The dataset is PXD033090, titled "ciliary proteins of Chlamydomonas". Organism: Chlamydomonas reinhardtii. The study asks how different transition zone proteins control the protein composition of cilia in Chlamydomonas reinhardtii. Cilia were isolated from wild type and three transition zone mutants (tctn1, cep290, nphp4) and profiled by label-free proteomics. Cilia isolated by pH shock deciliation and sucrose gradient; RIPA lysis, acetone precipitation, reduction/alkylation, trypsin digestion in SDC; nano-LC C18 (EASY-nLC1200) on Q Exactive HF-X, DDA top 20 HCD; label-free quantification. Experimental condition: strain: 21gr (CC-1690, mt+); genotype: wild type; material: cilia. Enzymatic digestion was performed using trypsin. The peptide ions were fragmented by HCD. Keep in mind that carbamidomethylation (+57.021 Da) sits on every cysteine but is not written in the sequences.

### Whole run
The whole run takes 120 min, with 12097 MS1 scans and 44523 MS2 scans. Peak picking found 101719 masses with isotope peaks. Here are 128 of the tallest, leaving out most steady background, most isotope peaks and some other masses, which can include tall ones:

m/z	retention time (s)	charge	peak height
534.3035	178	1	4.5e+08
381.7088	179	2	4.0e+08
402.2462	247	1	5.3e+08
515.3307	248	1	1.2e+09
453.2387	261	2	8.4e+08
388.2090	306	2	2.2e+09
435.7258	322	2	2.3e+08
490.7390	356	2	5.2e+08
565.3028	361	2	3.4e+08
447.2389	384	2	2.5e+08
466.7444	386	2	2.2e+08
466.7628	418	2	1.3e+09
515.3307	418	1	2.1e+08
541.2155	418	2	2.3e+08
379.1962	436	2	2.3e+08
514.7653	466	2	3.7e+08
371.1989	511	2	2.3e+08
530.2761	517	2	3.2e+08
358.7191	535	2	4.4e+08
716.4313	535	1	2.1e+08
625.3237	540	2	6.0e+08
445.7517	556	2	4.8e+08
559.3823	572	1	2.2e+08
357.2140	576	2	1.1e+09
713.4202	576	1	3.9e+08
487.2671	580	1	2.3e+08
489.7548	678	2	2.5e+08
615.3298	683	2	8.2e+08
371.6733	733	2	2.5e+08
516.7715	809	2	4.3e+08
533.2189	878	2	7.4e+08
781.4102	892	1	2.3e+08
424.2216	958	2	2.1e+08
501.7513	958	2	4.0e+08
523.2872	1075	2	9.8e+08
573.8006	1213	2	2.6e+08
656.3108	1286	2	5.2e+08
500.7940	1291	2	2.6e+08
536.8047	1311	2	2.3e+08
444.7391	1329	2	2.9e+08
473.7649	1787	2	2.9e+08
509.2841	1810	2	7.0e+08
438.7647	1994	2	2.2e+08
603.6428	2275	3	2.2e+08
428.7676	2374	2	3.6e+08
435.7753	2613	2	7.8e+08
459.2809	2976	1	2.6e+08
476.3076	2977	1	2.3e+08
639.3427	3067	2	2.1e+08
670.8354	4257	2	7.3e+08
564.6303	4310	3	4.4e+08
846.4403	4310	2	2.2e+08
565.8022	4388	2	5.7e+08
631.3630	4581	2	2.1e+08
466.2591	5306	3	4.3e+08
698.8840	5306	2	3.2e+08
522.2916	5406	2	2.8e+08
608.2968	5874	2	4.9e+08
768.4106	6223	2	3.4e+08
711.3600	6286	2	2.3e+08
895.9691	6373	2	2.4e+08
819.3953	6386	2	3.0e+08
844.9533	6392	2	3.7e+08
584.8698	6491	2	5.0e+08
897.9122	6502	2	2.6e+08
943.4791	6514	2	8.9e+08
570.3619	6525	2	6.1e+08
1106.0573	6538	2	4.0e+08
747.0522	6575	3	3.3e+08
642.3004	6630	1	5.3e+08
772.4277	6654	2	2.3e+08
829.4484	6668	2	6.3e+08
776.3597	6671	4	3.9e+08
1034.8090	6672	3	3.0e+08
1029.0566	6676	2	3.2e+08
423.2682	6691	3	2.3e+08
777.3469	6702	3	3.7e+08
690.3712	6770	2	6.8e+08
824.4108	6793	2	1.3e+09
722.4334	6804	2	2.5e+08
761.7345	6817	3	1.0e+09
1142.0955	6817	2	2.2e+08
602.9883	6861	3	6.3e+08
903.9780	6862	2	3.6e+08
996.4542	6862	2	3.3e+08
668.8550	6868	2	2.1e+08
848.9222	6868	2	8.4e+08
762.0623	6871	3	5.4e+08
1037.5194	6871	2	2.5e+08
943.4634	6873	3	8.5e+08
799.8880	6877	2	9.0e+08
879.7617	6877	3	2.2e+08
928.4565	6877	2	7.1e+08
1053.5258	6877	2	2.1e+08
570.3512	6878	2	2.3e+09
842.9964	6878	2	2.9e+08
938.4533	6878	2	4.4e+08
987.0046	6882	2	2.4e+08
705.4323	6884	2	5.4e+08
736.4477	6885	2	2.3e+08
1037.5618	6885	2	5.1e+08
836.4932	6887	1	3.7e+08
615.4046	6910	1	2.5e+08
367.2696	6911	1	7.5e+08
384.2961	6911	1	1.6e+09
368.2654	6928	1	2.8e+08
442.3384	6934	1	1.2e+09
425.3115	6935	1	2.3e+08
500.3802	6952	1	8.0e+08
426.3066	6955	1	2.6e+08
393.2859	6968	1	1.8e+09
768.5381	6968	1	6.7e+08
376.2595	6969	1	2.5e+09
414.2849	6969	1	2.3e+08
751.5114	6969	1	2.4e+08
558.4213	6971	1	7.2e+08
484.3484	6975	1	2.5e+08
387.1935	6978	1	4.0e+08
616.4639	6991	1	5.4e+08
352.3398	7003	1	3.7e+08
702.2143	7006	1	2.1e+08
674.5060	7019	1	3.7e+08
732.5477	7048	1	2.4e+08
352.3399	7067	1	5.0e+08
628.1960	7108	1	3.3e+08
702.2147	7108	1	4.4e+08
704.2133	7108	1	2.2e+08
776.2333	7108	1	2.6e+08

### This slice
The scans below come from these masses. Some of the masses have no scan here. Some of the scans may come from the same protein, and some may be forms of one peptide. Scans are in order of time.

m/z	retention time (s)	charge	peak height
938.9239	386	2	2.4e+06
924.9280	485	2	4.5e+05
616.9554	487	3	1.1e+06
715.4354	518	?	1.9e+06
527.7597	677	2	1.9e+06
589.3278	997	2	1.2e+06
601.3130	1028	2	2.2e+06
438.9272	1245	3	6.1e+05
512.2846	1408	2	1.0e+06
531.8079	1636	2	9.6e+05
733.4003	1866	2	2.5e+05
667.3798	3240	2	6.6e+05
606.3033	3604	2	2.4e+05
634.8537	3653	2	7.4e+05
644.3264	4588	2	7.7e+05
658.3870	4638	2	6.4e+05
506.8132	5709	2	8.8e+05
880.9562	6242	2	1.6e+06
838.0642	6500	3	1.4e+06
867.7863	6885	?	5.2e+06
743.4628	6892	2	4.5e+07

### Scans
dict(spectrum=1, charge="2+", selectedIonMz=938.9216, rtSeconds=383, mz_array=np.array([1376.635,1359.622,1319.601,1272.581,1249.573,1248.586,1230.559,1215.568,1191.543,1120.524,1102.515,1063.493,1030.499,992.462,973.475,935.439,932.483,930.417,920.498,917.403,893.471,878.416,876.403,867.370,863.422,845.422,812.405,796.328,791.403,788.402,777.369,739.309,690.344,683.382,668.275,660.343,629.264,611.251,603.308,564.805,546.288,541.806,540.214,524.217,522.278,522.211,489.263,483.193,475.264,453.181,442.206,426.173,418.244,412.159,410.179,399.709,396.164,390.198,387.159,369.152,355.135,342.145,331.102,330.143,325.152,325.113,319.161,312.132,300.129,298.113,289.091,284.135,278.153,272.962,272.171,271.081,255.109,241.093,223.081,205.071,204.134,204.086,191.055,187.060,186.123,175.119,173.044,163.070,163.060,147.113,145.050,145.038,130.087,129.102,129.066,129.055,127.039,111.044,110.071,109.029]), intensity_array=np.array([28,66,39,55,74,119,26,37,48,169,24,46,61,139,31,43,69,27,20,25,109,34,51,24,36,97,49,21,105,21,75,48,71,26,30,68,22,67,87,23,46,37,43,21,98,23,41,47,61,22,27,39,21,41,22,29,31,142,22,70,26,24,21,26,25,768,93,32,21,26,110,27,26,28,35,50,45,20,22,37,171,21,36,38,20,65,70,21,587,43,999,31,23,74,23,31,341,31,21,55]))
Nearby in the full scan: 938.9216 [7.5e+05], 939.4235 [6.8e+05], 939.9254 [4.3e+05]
Likeliest peptide: GASGGGGGGAGAGAGGTSSGGVADGK, probability 0.99
From: Uncharacterized protein (CHLRE_11g475600v5, A0A2K3D8B9)
Fragment assignments: 147.113 = y1 | 204.134 = y2 | 319.161 = y3 | 390.198 = y4 | 489.263 = y5 | 546.288 = y6 | 603.308 = y7 | 690.344 = y8 | 777.369 = y9 | 878.416 = y10 | 935.439 = y11 | 992.462 = y12 | 1063.493 = y13 | 1120.524 = y14 | 1191.543 = y15 | 1248.586 = y16 | 1319.601 = y17 | 1376.635 = y18 | 129.066 = b2 | 330.143 = b5 | 387.159 = b6 | 629.264 = b10 | 129.102 = y1-18 | 130.087 = y1-17 | 186.123 = y2-18 | 1102.515 = y14-18 | 1230.559 = y16-18 | 1359.622 = y18-17 | 255.109 = b4-18 | 312.132 = b5-18 | 369.152 = b6-18 | 426.173 = b7-18 | 483.193 = b8-18 | 540.214 = b9-18 | 611.251 = b10-18 | 668.275 = b11-18 | 739.309 = b12-18 | 796.328 = b13-18 | 867.370 = b14-18 | 930.417 = prec-17^2

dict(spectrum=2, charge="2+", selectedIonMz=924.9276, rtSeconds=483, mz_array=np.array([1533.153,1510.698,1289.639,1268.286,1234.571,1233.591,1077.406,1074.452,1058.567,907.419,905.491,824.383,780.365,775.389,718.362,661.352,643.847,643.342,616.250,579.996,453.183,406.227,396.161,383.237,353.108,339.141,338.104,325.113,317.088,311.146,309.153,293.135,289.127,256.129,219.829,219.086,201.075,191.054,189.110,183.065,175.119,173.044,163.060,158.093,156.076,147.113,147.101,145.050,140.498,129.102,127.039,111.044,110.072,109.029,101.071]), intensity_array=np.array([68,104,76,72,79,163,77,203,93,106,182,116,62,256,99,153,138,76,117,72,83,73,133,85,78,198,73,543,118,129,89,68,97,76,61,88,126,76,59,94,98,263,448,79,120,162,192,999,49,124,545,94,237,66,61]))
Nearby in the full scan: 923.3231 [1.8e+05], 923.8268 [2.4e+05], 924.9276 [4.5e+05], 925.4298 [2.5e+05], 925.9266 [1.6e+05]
Likeliest peptide: GGSHGGYGGSSAVGGPGTSTAK, probability 0.90
From: Uncharacterized protein (CHLRE_11g475600v5, A0A2K3D8B9)
Fragment assignments: 147.113 = y1 | 406.227 = y4 | 661.352 = y7 | 718.362 = y8 | 775.389 = y9 | 1233.591 = y15 | 1510.698 = y18 | 824.383 = y19^2 | 339.141 = b4 | 396.161 = b5 | 453.183 = b6 | 616.250 = b7 | 1074.452 = b13 | 129.102 = y1-18 | 643.342 = y7-18 | 311.146 = a4 | 256.129 = PGT internal | 110.072 = imm(H)

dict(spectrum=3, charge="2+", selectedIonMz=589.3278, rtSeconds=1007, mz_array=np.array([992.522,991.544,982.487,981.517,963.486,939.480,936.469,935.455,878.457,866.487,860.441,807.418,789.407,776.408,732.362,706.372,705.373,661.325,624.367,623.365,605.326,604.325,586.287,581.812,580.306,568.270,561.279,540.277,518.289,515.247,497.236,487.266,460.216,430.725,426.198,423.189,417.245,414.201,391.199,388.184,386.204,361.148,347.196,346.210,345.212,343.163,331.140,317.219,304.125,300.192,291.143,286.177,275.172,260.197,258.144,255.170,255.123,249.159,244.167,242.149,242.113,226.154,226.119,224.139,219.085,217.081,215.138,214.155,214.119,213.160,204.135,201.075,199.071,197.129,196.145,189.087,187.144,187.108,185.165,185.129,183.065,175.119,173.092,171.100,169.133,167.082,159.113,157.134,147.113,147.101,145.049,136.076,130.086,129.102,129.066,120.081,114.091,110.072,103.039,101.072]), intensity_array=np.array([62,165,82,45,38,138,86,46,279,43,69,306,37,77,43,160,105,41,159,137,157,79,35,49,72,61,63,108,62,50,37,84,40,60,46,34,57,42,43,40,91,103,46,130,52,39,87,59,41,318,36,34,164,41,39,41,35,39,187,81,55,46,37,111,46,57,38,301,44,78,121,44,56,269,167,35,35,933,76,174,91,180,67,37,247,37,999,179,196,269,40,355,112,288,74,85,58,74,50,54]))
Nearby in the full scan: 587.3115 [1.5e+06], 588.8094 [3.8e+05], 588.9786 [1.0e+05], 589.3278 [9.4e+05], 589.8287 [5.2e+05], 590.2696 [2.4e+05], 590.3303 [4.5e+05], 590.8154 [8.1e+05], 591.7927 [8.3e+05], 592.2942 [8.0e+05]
Likeliest peptide: SVLATTSTAAAGK, probability 0.99
From: Uncharacterized protein (CHLRE_11g475600v5, A0A2K3D8B9)
Fragment assignments: 147.113 = y1 | 204.135 = y2 | 275.172 = y3 | 346.210 = y4 | 417.245 = y5 | 518.289 = y6 | 605.326 = y7 | 706.372 = y8 | 807.418 = y9 | 878.457 = y10 | 991.544 = y11 | 187.108 = b2 | 300.192 = b3 | 129.102 = y1-18 | 130.086 = y1-17 | 258.144 = y3-17 | 789.407 = y9-18 | 860.441 = y10-18 | 430.725 = y10-18^2 | 487.266 = y11-18^2 | 159.113 = a2 | 214.119 = AAA internal | 286.177 = LAT internal

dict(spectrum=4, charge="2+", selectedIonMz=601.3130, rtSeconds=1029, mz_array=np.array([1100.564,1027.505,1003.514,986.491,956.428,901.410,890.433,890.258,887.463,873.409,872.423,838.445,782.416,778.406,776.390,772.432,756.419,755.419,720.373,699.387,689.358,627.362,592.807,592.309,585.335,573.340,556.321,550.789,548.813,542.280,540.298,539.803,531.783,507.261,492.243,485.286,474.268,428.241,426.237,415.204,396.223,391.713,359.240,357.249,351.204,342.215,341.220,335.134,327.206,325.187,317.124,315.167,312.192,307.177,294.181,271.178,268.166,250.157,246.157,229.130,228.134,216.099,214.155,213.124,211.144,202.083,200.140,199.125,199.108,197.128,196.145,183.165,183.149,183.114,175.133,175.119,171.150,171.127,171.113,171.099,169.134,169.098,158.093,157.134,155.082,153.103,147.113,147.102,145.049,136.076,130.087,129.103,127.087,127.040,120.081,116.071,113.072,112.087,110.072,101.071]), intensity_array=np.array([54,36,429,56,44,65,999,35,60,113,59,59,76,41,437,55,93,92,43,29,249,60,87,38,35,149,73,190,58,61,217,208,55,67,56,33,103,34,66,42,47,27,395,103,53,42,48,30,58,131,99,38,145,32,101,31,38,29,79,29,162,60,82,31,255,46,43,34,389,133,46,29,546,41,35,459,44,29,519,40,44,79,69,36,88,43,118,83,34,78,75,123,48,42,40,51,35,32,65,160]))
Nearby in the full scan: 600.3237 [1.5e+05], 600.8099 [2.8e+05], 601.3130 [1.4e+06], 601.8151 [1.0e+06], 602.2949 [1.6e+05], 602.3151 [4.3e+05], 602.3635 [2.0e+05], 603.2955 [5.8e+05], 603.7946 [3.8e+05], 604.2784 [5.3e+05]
Likeliest peptide: TPINSSQDLAR, probability 0.99
From: Uncharacterized protein (CHLRE_11g475600v5, A0A2K3D8B9)
Fragment assignments: 175.119 = y1 | 246.157 = y2 | 359.240 = y3 | 474.268 = y4 | 689.358 = y6 | 776.390 = y7 | 890.433 = y8 | 1003.514 = y9 | 1100.564 = y10 | 550.789 = y10^2 | 199.108 = b2 | 312.192 = b3 | 426.237 = b4 | 1027.505 = b10 | 158.093 = y1-17 | 229.130 = y2-17 | 342.215 = y3-17 | 872.423 = y8-18 | 873.409 = y8-17 | 986.491 = y9-17 | 542.280 = y10-17^2 | 294.181 = b3-18 | 171.113 = a2 | 592.309 = prec-18^2 | 183.149 = PI-28 internal | 200.140 = IN-28 internal | 202.083 = NS internal | 211.144 = PI internal | 216.099 = SQ internal | 228.134 = IN internal | 315.167 = INS internal | 325.187 = PIN internal | 101.071 = imm(Q) | 112.087 = imm(R-17)

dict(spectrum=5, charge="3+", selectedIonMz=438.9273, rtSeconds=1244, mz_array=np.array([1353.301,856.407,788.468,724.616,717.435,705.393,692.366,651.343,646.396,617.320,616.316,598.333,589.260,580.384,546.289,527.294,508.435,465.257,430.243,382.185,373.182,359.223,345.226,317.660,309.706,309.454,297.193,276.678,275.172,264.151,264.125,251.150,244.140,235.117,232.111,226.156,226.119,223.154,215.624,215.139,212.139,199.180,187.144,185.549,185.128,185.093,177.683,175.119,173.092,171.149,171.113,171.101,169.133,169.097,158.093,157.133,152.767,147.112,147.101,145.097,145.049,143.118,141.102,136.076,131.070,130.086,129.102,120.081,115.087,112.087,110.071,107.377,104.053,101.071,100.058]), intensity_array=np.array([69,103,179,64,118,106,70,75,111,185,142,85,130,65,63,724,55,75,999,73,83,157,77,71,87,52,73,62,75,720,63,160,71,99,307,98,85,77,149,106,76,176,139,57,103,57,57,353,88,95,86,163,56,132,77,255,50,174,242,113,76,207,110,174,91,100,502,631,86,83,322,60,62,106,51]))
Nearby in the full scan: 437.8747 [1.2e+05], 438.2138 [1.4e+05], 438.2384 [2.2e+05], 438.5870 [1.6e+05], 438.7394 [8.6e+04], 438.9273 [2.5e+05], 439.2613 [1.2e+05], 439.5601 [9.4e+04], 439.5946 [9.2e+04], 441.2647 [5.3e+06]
Likeliest peptide: KPHLGLAAPPGTR, probability 0.99
From: Uncharacterized protein (CHLRE_11g475600v5, A0A2K3D8B9)
Fragment assignments: 175.119 = y1 | 430.243 = y4 | 215.624 = y4^2 | 527.294 = y5 | 264.151 = y5^2 | 598.333 = y6 | 226.156 = b2 | 646.396 = b6 | 717.435 = b7 | 359.223 = b7^2 | 788.468 = b8 | 158.093 = y1-17 | 110.071 = imm(H) | 112.087 = imm(R-17)

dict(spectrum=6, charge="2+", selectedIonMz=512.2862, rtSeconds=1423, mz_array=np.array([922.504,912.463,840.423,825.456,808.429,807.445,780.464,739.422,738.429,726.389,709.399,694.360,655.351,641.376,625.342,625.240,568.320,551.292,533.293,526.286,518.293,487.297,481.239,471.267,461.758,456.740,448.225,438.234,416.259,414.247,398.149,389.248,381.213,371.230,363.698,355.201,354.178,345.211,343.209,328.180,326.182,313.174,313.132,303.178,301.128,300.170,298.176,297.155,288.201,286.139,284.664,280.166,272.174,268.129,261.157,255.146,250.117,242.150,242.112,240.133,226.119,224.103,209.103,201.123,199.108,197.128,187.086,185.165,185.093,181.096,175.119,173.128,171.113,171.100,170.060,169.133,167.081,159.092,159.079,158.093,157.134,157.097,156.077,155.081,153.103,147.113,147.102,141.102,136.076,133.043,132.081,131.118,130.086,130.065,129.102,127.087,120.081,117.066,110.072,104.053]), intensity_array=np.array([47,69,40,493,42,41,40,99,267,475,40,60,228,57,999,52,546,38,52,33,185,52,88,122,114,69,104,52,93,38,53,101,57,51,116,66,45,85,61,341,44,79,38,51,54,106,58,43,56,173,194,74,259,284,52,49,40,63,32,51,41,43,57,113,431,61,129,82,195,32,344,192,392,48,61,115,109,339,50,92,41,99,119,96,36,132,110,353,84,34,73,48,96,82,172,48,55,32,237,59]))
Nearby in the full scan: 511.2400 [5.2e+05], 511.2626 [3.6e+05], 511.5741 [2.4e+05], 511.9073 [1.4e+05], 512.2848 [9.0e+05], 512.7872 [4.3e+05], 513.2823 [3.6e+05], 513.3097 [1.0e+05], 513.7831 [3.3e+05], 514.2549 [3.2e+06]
Likeliest peptide: TPSLGPGAAPR, probability 0.99
From: Uncharacterized protein (CHLRE_11g475600v5, A0A2K3D8B9)
Fragment assignments: 175.119 = y1 | 272.174 = y2 | 343.209 = y3 | 414.247 = y4 | 471.267 = y5 | 568.320 = y6 | 284.664 = y6^2 | 625.342 = y7 | 313.174 = y7^2 | 738.429 = y8 | 825.456 = y9 | 922.504 = y10 | 461.758 = y10^2 | 199.108 = b2 | 286.139 = b3 | 158.093 = y1-17 | 255.146 = y2-17 | 326.182 = y3-17 | 551.292 = y6-17 | 807.445 = y9-18 | 808.429 = y9-17 | 181.096 = b2-18 | 268.129 = b3-18 | 381.213 = b4-18 | 438.234 = b5-18 | 171.113 = a2 | 127.087 = GP-28 internal | 155.081 = GP internal | 157.097 = PS-28 internal | 167.081 = PS-18 internal | 173.128 = SL-28 internal | 185.093 = PS internal | 201.123 = SL internal | 226.119 = PGA internal | 240.133 = AAP internal | 280.166 = PSL-18 internal | 297.155 = PGAA internal | 298.176 = PSL internal

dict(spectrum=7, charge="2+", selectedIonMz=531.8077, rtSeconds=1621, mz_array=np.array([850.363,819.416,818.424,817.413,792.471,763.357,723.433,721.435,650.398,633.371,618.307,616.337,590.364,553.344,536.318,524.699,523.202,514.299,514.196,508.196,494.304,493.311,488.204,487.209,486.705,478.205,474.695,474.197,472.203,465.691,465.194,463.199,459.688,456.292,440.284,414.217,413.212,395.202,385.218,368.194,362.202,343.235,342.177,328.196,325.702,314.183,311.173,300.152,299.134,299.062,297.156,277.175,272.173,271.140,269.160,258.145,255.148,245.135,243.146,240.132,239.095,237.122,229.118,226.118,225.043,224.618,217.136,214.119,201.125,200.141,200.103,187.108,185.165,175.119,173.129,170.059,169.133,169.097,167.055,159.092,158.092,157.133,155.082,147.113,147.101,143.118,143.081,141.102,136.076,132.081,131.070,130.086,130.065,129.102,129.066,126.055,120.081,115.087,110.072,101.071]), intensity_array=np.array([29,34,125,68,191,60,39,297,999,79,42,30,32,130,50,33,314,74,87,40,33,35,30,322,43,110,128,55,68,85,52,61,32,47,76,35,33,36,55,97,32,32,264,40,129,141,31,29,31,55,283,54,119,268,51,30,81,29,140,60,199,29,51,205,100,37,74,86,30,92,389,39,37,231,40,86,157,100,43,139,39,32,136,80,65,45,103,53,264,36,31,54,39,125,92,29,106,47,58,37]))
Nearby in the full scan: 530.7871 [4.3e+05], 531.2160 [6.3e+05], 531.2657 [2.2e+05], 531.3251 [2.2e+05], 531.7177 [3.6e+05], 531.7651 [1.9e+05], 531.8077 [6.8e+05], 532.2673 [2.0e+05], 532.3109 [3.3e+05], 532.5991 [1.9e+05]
Likeliest peptide: AGAAAAPPPLAR, probability 0.99
From: Uncharacterized protein (CHLRE_11g475600v5, A0A2K3D8B9)
Fragment assignments: 175.119 = y1 | 456.292 = y4 | 553.344 = y5 | 650.398 = y6 | 325.702 = y6^2 | 721.435 = y7 | 792.471 = y8 | 129.066 = b2 | 200.103 = b3 | 271.140 = b4 | 342.177 = b5 | 413.212 = b6 | 158.092 = y1-17 | 536.318 = y5-17 | 633.371 = y6-17 | 395.202 = b6-18 | 101.071 = a2 | 243.146 = a4 | 314.183 = a5 | 385.218 = a6 | 214.119 = AAA internal | 240.132 = AAP internal | 311.173 = AAAP internal

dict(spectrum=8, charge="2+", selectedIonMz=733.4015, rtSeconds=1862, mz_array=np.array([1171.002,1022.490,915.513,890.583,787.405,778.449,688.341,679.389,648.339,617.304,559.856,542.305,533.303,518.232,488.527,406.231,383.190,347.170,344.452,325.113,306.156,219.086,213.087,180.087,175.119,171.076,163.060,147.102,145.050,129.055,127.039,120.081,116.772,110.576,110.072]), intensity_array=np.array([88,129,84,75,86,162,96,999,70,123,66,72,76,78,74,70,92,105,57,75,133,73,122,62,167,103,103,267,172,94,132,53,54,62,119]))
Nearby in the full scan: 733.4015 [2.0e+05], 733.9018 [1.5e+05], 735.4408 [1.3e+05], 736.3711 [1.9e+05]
Likeliest peptide: VAPDPAHVPPPAAAR, probability 0.90
From: Uncharacterized protein (CHLRE_11g475600v5, A0A2K3D8B9)
Fragment assignments: 175.119 = y1 | 679.389 = y7 | 778.449 = y8 | 915.513 = y9 | 542.305 = y11^2 | 648.339 = y13^2 | 383.190 = b4 | 688.341 = b7 | 787.405 = b8 | 213.087 = PD internal | 306.156 = PAH internal | 518.232 = PDPAH internal | 617.304 = PDPAHV internal | 110.072 = imm(H)

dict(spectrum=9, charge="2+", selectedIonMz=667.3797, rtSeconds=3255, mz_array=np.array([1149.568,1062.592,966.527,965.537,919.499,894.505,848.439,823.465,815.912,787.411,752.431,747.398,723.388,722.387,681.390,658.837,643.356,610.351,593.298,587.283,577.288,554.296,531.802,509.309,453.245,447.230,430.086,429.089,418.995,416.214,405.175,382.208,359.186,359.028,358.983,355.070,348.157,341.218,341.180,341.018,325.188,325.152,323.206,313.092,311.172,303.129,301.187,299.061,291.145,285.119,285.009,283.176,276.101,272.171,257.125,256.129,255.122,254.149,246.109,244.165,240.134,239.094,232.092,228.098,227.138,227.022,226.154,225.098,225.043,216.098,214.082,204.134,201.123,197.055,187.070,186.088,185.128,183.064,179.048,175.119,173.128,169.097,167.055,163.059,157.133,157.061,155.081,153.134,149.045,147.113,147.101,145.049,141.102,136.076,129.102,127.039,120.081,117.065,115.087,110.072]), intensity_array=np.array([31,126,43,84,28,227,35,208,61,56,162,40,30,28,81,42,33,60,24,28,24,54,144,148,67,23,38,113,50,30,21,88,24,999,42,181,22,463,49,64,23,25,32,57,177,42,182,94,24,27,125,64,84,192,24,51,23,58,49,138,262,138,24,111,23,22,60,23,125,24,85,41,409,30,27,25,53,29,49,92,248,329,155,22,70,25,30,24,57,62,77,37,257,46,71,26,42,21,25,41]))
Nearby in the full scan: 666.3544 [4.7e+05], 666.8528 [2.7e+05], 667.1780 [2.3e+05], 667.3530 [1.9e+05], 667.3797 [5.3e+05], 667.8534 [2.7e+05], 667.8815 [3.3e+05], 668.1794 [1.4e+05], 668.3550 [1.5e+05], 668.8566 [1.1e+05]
Likeliest peptide: SLAPAAAAATPAPPK, probability 0.99
From: Uncharacterized protein (CHLRE_11g475600v5, A0A2K3D8B9)
Fragment assignments: 147.113 = y1 | 244.165 = y2 | 341.218 = y3 | 509.309 = y5 | 610.351 = y6 | 681.390 = y7 | 752.431 = y8 | 823.465 = y9 | 894.505 = y10 | 965.537 = y11 | 1062.592 = y12 | 531.802 = y12^2 | 201.123 = b2 | 129.102 = y1-18 | 226.154 = y2-18 | 227.138 = y2-17 | 323.206 = y3-18 | 254.149 = b3-18 | 173.128 = a2 | 240.134 = APA internal | 311.172 = APAA internal | 341.180 = AATP internal | 382.208 = PAAAA internal | 453.245 = PAAAAA internal

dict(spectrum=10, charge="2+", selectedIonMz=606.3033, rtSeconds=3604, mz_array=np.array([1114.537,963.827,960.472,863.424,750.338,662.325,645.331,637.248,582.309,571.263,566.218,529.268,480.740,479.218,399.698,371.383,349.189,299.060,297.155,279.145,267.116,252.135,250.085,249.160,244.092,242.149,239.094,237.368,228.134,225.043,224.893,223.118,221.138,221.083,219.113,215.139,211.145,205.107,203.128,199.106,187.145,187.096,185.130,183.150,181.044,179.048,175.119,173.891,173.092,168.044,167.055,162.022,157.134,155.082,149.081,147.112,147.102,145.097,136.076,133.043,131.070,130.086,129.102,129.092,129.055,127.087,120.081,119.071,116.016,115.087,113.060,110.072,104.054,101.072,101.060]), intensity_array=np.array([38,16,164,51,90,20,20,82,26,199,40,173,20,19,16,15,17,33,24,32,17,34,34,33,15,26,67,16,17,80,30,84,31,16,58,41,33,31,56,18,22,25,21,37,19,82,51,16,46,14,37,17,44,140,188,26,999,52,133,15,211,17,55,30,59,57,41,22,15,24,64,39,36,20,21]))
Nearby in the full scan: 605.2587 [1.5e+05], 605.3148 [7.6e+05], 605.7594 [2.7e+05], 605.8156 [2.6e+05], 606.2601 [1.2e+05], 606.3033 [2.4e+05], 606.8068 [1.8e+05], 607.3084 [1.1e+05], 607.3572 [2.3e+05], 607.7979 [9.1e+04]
Likeliest peptide: PGPPLLAACCR, probability 0.99
From: Uncharacterized protein (CHLRE_11g475600v5, A0A2K3D8B9)
Fragment assignments: 175.119 = y1 | 566.218 = y4 | 637.248 = y5 | 750.338 = y6 | 863.424 = y7 | 960.472 = y8 | 480.740 = y8^2 | 529.268 = y9^2 | 1114.537 = y10 | 155.082 = b2 | 252.135 = b3 | 349.189 = b4 | 127.087 = a2 | 133.043 = imm(C(cam))

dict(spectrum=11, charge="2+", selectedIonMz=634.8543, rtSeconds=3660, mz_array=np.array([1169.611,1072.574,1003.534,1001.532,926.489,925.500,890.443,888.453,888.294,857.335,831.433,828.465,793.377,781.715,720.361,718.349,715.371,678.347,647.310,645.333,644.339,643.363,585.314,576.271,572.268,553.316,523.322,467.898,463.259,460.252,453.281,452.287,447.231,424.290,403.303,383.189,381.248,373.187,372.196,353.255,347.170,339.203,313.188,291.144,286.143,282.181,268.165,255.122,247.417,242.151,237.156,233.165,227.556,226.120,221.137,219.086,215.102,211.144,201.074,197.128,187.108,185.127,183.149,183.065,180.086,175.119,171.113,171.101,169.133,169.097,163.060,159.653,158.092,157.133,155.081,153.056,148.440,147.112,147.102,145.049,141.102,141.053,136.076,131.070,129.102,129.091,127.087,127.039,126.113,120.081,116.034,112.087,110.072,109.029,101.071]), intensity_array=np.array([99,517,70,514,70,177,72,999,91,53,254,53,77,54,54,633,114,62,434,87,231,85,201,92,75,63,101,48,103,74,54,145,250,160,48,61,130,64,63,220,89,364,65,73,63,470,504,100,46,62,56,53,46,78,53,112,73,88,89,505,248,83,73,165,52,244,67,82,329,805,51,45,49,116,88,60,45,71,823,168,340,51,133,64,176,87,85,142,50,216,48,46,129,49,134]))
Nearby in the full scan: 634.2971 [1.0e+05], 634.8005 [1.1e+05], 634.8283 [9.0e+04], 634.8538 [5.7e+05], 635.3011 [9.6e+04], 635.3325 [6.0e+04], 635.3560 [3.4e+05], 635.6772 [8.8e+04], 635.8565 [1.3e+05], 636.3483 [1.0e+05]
Likeliest peptide: VPALGLAAEGSQR, probability 0.99
From: Uncharacterized protein (CHLRE_11g475600v5, A0A2K3D8B9)
Fragment assignments: 175.119 = y1 | 447.231 = y4 | 576.271 = y5 | 647.310 = y6 | 718.349 = y7 | 831.433 = y8 | 888.453 = y9 | 1001.532 = y10 | 1072.574 = y11 | 1169.611 = y12 | 585.314 = y12^2 | 197.128 = b2 | 268.165 = b3 | 381.248 = b4 | 158.092 = y1-17 | 372.196 = y3-18 | 373.187 = y3-17 | 169.133 = a2 | 353.255 = a4 | 242.151 = ALG internal | 282.181 = PAL internal | 313.188 = GLAA internal | 339.203 = PALG internal | 452.287 = PALGL internal | 523.322 = PALGLA internal | 101.071 = imm(Q) | 112.087 = imm(R-17)

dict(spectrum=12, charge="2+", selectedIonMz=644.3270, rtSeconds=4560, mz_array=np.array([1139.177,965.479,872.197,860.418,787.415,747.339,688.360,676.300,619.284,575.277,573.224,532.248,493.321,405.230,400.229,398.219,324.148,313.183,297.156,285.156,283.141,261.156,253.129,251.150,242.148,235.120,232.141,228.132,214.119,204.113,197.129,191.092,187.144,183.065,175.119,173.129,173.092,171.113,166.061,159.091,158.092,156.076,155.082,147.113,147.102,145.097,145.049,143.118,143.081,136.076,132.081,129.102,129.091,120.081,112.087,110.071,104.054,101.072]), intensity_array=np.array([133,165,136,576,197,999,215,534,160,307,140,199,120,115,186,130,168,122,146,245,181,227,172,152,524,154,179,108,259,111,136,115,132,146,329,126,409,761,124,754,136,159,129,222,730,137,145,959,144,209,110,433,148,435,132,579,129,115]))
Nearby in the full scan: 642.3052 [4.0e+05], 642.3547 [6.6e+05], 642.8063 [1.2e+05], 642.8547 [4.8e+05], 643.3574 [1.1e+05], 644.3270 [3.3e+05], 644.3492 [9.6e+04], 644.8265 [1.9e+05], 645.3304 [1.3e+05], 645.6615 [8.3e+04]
Likeliest peptide: GLAWLAGSGNEGR, probability 0.99
From: Uncharacterized protein (CHLRE_11g475600v5, A0A2K3D8B9)
Fragment assignments: 175.119 = y1 | 232.141 = y2 | 532.248 = y5 | 619.284 = y6 | 676.300 = y7 | 747.339 = y8 | 860.418 = y9 | 171.113 = b2 | 242.148 = b3 | 158.092 = y1-17 | 143.118 = a2 | 112.087 = imm(R-17) | 159.091 = imm(W)

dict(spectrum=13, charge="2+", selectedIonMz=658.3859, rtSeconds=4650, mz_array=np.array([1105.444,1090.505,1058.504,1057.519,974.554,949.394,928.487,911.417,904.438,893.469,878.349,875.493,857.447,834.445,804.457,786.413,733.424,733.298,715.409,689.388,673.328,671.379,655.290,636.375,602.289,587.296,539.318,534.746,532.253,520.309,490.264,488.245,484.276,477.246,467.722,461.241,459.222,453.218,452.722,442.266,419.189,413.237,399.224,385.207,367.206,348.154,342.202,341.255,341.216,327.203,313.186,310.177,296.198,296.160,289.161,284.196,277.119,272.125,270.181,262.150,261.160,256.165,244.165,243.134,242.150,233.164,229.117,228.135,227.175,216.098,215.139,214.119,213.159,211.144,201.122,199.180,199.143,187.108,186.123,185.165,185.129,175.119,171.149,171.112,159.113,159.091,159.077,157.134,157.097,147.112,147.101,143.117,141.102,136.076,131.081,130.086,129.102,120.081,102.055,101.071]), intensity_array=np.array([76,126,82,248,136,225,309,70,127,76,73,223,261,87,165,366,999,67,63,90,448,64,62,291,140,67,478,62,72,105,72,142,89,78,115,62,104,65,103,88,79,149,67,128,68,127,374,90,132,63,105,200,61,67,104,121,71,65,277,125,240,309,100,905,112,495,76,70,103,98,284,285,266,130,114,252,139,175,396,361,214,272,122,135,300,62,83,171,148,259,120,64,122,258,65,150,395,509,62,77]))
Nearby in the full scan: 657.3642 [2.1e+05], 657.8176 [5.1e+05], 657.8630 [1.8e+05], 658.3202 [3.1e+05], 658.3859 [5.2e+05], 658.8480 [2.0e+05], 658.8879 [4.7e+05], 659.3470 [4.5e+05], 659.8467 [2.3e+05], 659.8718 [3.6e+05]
Likeliest peptide: LEVVAAPPPPTPK, probability 0.99
From: Uncharacterized protein (CHLRE_11g475600v5, A0A2K3D8B9)
Fragment assignments: 147.112 = y1 | 244.165 = y2 | 442.266 = y4 | 539.318 = y5 | 636.375 = y6 | 733.424 = y7 | 804.457 = y8 | 875.493 = y9 | 243.134 = b2 | 342.202 = b3 | 129.102 = y1-18 | 130.086 = y1-17 | 327.203 = y3-18 | 310.177 = y6-17^2 | 715.409 = y7-18 | 215.139 = a2 | 242.150 = VAA internal | 270.181 = VVA internal | 296.160 = PPT internal | 341.216 = VVAA internal | 399.224 = EVVA internal | 490.264 = PPPPT internal | 102.055 = imm(E)

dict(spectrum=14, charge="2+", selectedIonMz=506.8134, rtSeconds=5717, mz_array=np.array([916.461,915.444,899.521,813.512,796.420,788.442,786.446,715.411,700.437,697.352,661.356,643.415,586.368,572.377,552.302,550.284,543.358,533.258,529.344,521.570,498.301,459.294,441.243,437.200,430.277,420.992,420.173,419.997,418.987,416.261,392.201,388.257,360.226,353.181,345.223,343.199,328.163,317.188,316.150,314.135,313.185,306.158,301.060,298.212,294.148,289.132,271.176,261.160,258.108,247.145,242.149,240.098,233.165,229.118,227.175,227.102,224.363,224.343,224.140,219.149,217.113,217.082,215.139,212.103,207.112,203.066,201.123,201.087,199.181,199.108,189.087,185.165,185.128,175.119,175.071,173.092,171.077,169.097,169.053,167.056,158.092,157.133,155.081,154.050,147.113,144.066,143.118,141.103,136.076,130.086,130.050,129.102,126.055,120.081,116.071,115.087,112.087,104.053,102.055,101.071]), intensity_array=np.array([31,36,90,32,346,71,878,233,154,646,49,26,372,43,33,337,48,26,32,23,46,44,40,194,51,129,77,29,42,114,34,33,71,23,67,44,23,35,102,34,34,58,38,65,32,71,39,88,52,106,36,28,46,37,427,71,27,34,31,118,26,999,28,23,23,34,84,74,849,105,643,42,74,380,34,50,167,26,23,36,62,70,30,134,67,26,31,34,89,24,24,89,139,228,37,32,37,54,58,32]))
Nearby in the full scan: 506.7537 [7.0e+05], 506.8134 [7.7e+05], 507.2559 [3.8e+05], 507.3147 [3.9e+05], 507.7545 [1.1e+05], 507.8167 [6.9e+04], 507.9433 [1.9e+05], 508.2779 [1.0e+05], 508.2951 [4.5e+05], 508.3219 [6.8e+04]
Likeliest peptide: LLAEGLAGLR, probability 0.99
From: Uncharacterized protein (CHLRE_11g475600v5, A0A2K3D8B9)
Fragment assignments: 175.119 = y1 | 345.223 = y3 | 416.261 = y4 | 529.344 = y5 | 586.368 = y6 | 715.411 = y7 | 786.446 = y8 | 899.521 = y9 | 227.175 = b2 | 298.212 = b3 | 158.092 = y1-17 | 271.176 = y2-17 | 199.181 = a2 | 498.301 = prec-17^2 | 240.098 = AEG-18 internal | 242.149 = GLA internal | 258.108 = AEG internal | 102.055 = imm(E) | 112.087 = imm(R-17)
Likely interfering peptide: SEVFLMMR (2+, m/z 506.75): 217.082 = b2 | 306.158 = y2 | 316.150 = b3 | 437.200 = y3 | 550.284 = y4 | 697.352 = y5 | 796.420 = y6

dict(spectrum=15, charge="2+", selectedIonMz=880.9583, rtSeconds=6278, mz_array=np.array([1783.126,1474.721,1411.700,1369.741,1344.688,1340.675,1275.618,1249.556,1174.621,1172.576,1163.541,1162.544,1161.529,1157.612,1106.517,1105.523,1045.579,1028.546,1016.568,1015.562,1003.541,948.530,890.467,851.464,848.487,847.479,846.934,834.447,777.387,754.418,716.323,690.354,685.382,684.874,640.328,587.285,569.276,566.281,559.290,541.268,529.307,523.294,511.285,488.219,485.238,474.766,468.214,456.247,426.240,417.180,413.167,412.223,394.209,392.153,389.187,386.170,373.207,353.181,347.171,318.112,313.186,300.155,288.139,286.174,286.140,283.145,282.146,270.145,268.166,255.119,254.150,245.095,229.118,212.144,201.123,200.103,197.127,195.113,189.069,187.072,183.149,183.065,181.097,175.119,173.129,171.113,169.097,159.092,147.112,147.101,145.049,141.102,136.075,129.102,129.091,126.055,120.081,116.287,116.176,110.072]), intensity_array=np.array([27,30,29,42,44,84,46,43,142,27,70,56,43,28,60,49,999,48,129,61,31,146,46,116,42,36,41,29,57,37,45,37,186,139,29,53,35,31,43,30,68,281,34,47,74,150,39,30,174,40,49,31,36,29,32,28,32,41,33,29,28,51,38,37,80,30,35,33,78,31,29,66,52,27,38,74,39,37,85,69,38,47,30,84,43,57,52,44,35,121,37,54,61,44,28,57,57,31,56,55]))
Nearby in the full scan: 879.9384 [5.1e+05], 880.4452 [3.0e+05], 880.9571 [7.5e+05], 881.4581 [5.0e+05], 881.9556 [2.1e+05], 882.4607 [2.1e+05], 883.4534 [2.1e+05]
Likeliest peptide: GMVEGLEPPPPQPSGLR, probability 0.99
From: Uncharacterized protein (CHLRE_11g475600v5, A0A2K3D8B9)
Fragment assignments: 175.119 = y1 | 529.307 = y5 | 754.418 = y7 | 851.464 = y8 | 426.240 = y8^2 | 948.530 = y9 | 474.766 = y9^2 | 1045.579 = y10 | 523.294 = y10^2 | 1174.621 = y11 | 189.069 = b2 | 288.139 = b3 | 417.180 = b4 | 587.285 = b6 | 716.323 = b7 | 834.447 = y8-17 | 1028.546 = y10-17 | 569.276 = b6-18 | 389.187 = a4 | 559.290 = a6 | 282.146 = EGL-18 internal | 286.140 = VEG internal | 300.155 = EGL internal

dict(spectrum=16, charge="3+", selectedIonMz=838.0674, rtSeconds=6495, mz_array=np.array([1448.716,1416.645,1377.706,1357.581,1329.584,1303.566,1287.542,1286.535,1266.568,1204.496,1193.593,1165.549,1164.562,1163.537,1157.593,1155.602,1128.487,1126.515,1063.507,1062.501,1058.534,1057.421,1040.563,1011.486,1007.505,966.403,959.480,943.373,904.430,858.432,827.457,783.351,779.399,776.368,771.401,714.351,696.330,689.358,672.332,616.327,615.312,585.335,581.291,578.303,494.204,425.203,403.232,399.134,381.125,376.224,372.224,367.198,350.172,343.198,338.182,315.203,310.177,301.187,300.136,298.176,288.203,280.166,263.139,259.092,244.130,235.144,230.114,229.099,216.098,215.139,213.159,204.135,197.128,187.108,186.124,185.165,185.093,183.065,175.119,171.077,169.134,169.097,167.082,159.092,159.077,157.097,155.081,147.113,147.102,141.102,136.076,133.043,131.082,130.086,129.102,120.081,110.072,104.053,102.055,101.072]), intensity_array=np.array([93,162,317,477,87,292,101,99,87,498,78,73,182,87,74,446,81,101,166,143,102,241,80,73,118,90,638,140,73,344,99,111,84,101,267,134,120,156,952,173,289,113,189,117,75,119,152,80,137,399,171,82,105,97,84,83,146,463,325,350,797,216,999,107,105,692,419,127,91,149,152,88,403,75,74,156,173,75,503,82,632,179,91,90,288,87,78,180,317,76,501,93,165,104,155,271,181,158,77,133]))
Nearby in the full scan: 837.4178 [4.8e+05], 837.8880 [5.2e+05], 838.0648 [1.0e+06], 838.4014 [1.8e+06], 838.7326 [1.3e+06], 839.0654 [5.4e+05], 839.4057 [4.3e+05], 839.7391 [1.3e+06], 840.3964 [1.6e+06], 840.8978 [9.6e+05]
Likeliest peptide: SAALFSHPAEDCAPVTSVGPDDLR, probability 0.99
From: Uncharacterized protein (CHLRE_11g475600v5, A0A2K3D8B9)
Fragment assignments: 175.119 = y1 | 288.203 = y2 | 403.232 = y3 | 615.312 = y5 | 672.332 = y6 | 771.401 = y7 | 858.432 = y8 | 959.480 = y9 | 1155.602 = y11 | 578.303 = y11^2 | 159.077 = b2 | 230.114 = b3 | 343.198 = b4 | 714.351 = b7 | 1011.486 = b10 | 1126.515 = b11 | 1286.535 = b12 | 1357.581 = b13 | 131.082 = a2 | 315.203 = a4 | 1329.584 = a13 | 244.130 = SVG internal | 280.166 = PVT-18 internal | 298.176 = PVT internal | 102.055 = imm(E) | 110.072 = imm(H) | 120.081 = imm(F) | 133.043 = imm(C(cam)) | 1287.542 = b12 isotope

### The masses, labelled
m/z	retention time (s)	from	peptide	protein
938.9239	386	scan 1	GASGGGGGGAGAGAGGTSSGGVADGK	Uncharacterized protein (A0A2K3D8B9)
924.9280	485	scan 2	GGSHGGYGGSSAVGGPGTSTAK	Uncharacterized protein (A0A2K3D8B9)
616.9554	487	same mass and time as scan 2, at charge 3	GGSHGGYGGSSAVGGPGTSTAK	Uncharacterized protein (A0A2K3D8B9)
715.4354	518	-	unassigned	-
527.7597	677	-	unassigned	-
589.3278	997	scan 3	SVLATTSTAAAGK	Uncharacterized protein (A0A2K3D8B9)
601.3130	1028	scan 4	TPINSSQDLAR	Uncharacterized protein (A0A2K3D8B9)
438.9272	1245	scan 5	KPHLGLAAPPGTR	Uncharacterized protein (A0A2K3D8B9)
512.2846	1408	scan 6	TPSLGPGAAPR	Uncharacterized protein (A0A2K3D8B9)
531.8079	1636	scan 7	AGAAAAPPPLAR	Uncharacterized protein (A0A2K3D8B9)
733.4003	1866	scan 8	VAPDPAHVPPPAAAR	Uncharacterized protein (A0A2K3D8B9)
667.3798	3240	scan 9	SLAPAAAAATPAPPK	Uncharacterized protein (A0A2K3D8B9)
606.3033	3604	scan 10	PGPPLLAACCR	Uncharacterized protein (A0A2K3D8B9)
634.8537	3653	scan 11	VPALGLAAEGSQR	Uncharacterized protein (A0A2K3D8B9)
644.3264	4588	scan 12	GLAWLAGSGNEGR	Uncharacterized protein (A0A2K3D8B9)
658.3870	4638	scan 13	LEVVAAPPPPTPK	Uncharacterized protein (A0A2K3D8B9)
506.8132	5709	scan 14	LLAEGLAGLR	Uncharacterized protein (A0A2K3D8B9)
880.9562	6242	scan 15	GMVEGLEPPPPQPSGLR	Uncharacterized protein (A0A2K3D8B9)
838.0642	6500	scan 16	SAALFSHPAEDCAPVTSVGPDDLR	Uncharacterized protein (A0A2K3D8B9)
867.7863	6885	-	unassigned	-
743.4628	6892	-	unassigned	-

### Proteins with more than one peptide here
- Scans 1, 2, 3, 4, 5, 6, 7, 8, 9, 10, 11, 12, 13, 14, 15 and 16: 16 peptides of Uncharacterized protein (CHLRE_11g475600v5, A0A2K3D8B9). These scans cover residues 88-111, 127-137, 145-155, 163-187, 662-672, 674-688, 798-809, 1203-1224, 1567-1609, 2071-2083, 3033-3045, 3260-3272, 3284-3296 and 3685-3697 of its 3707 residues.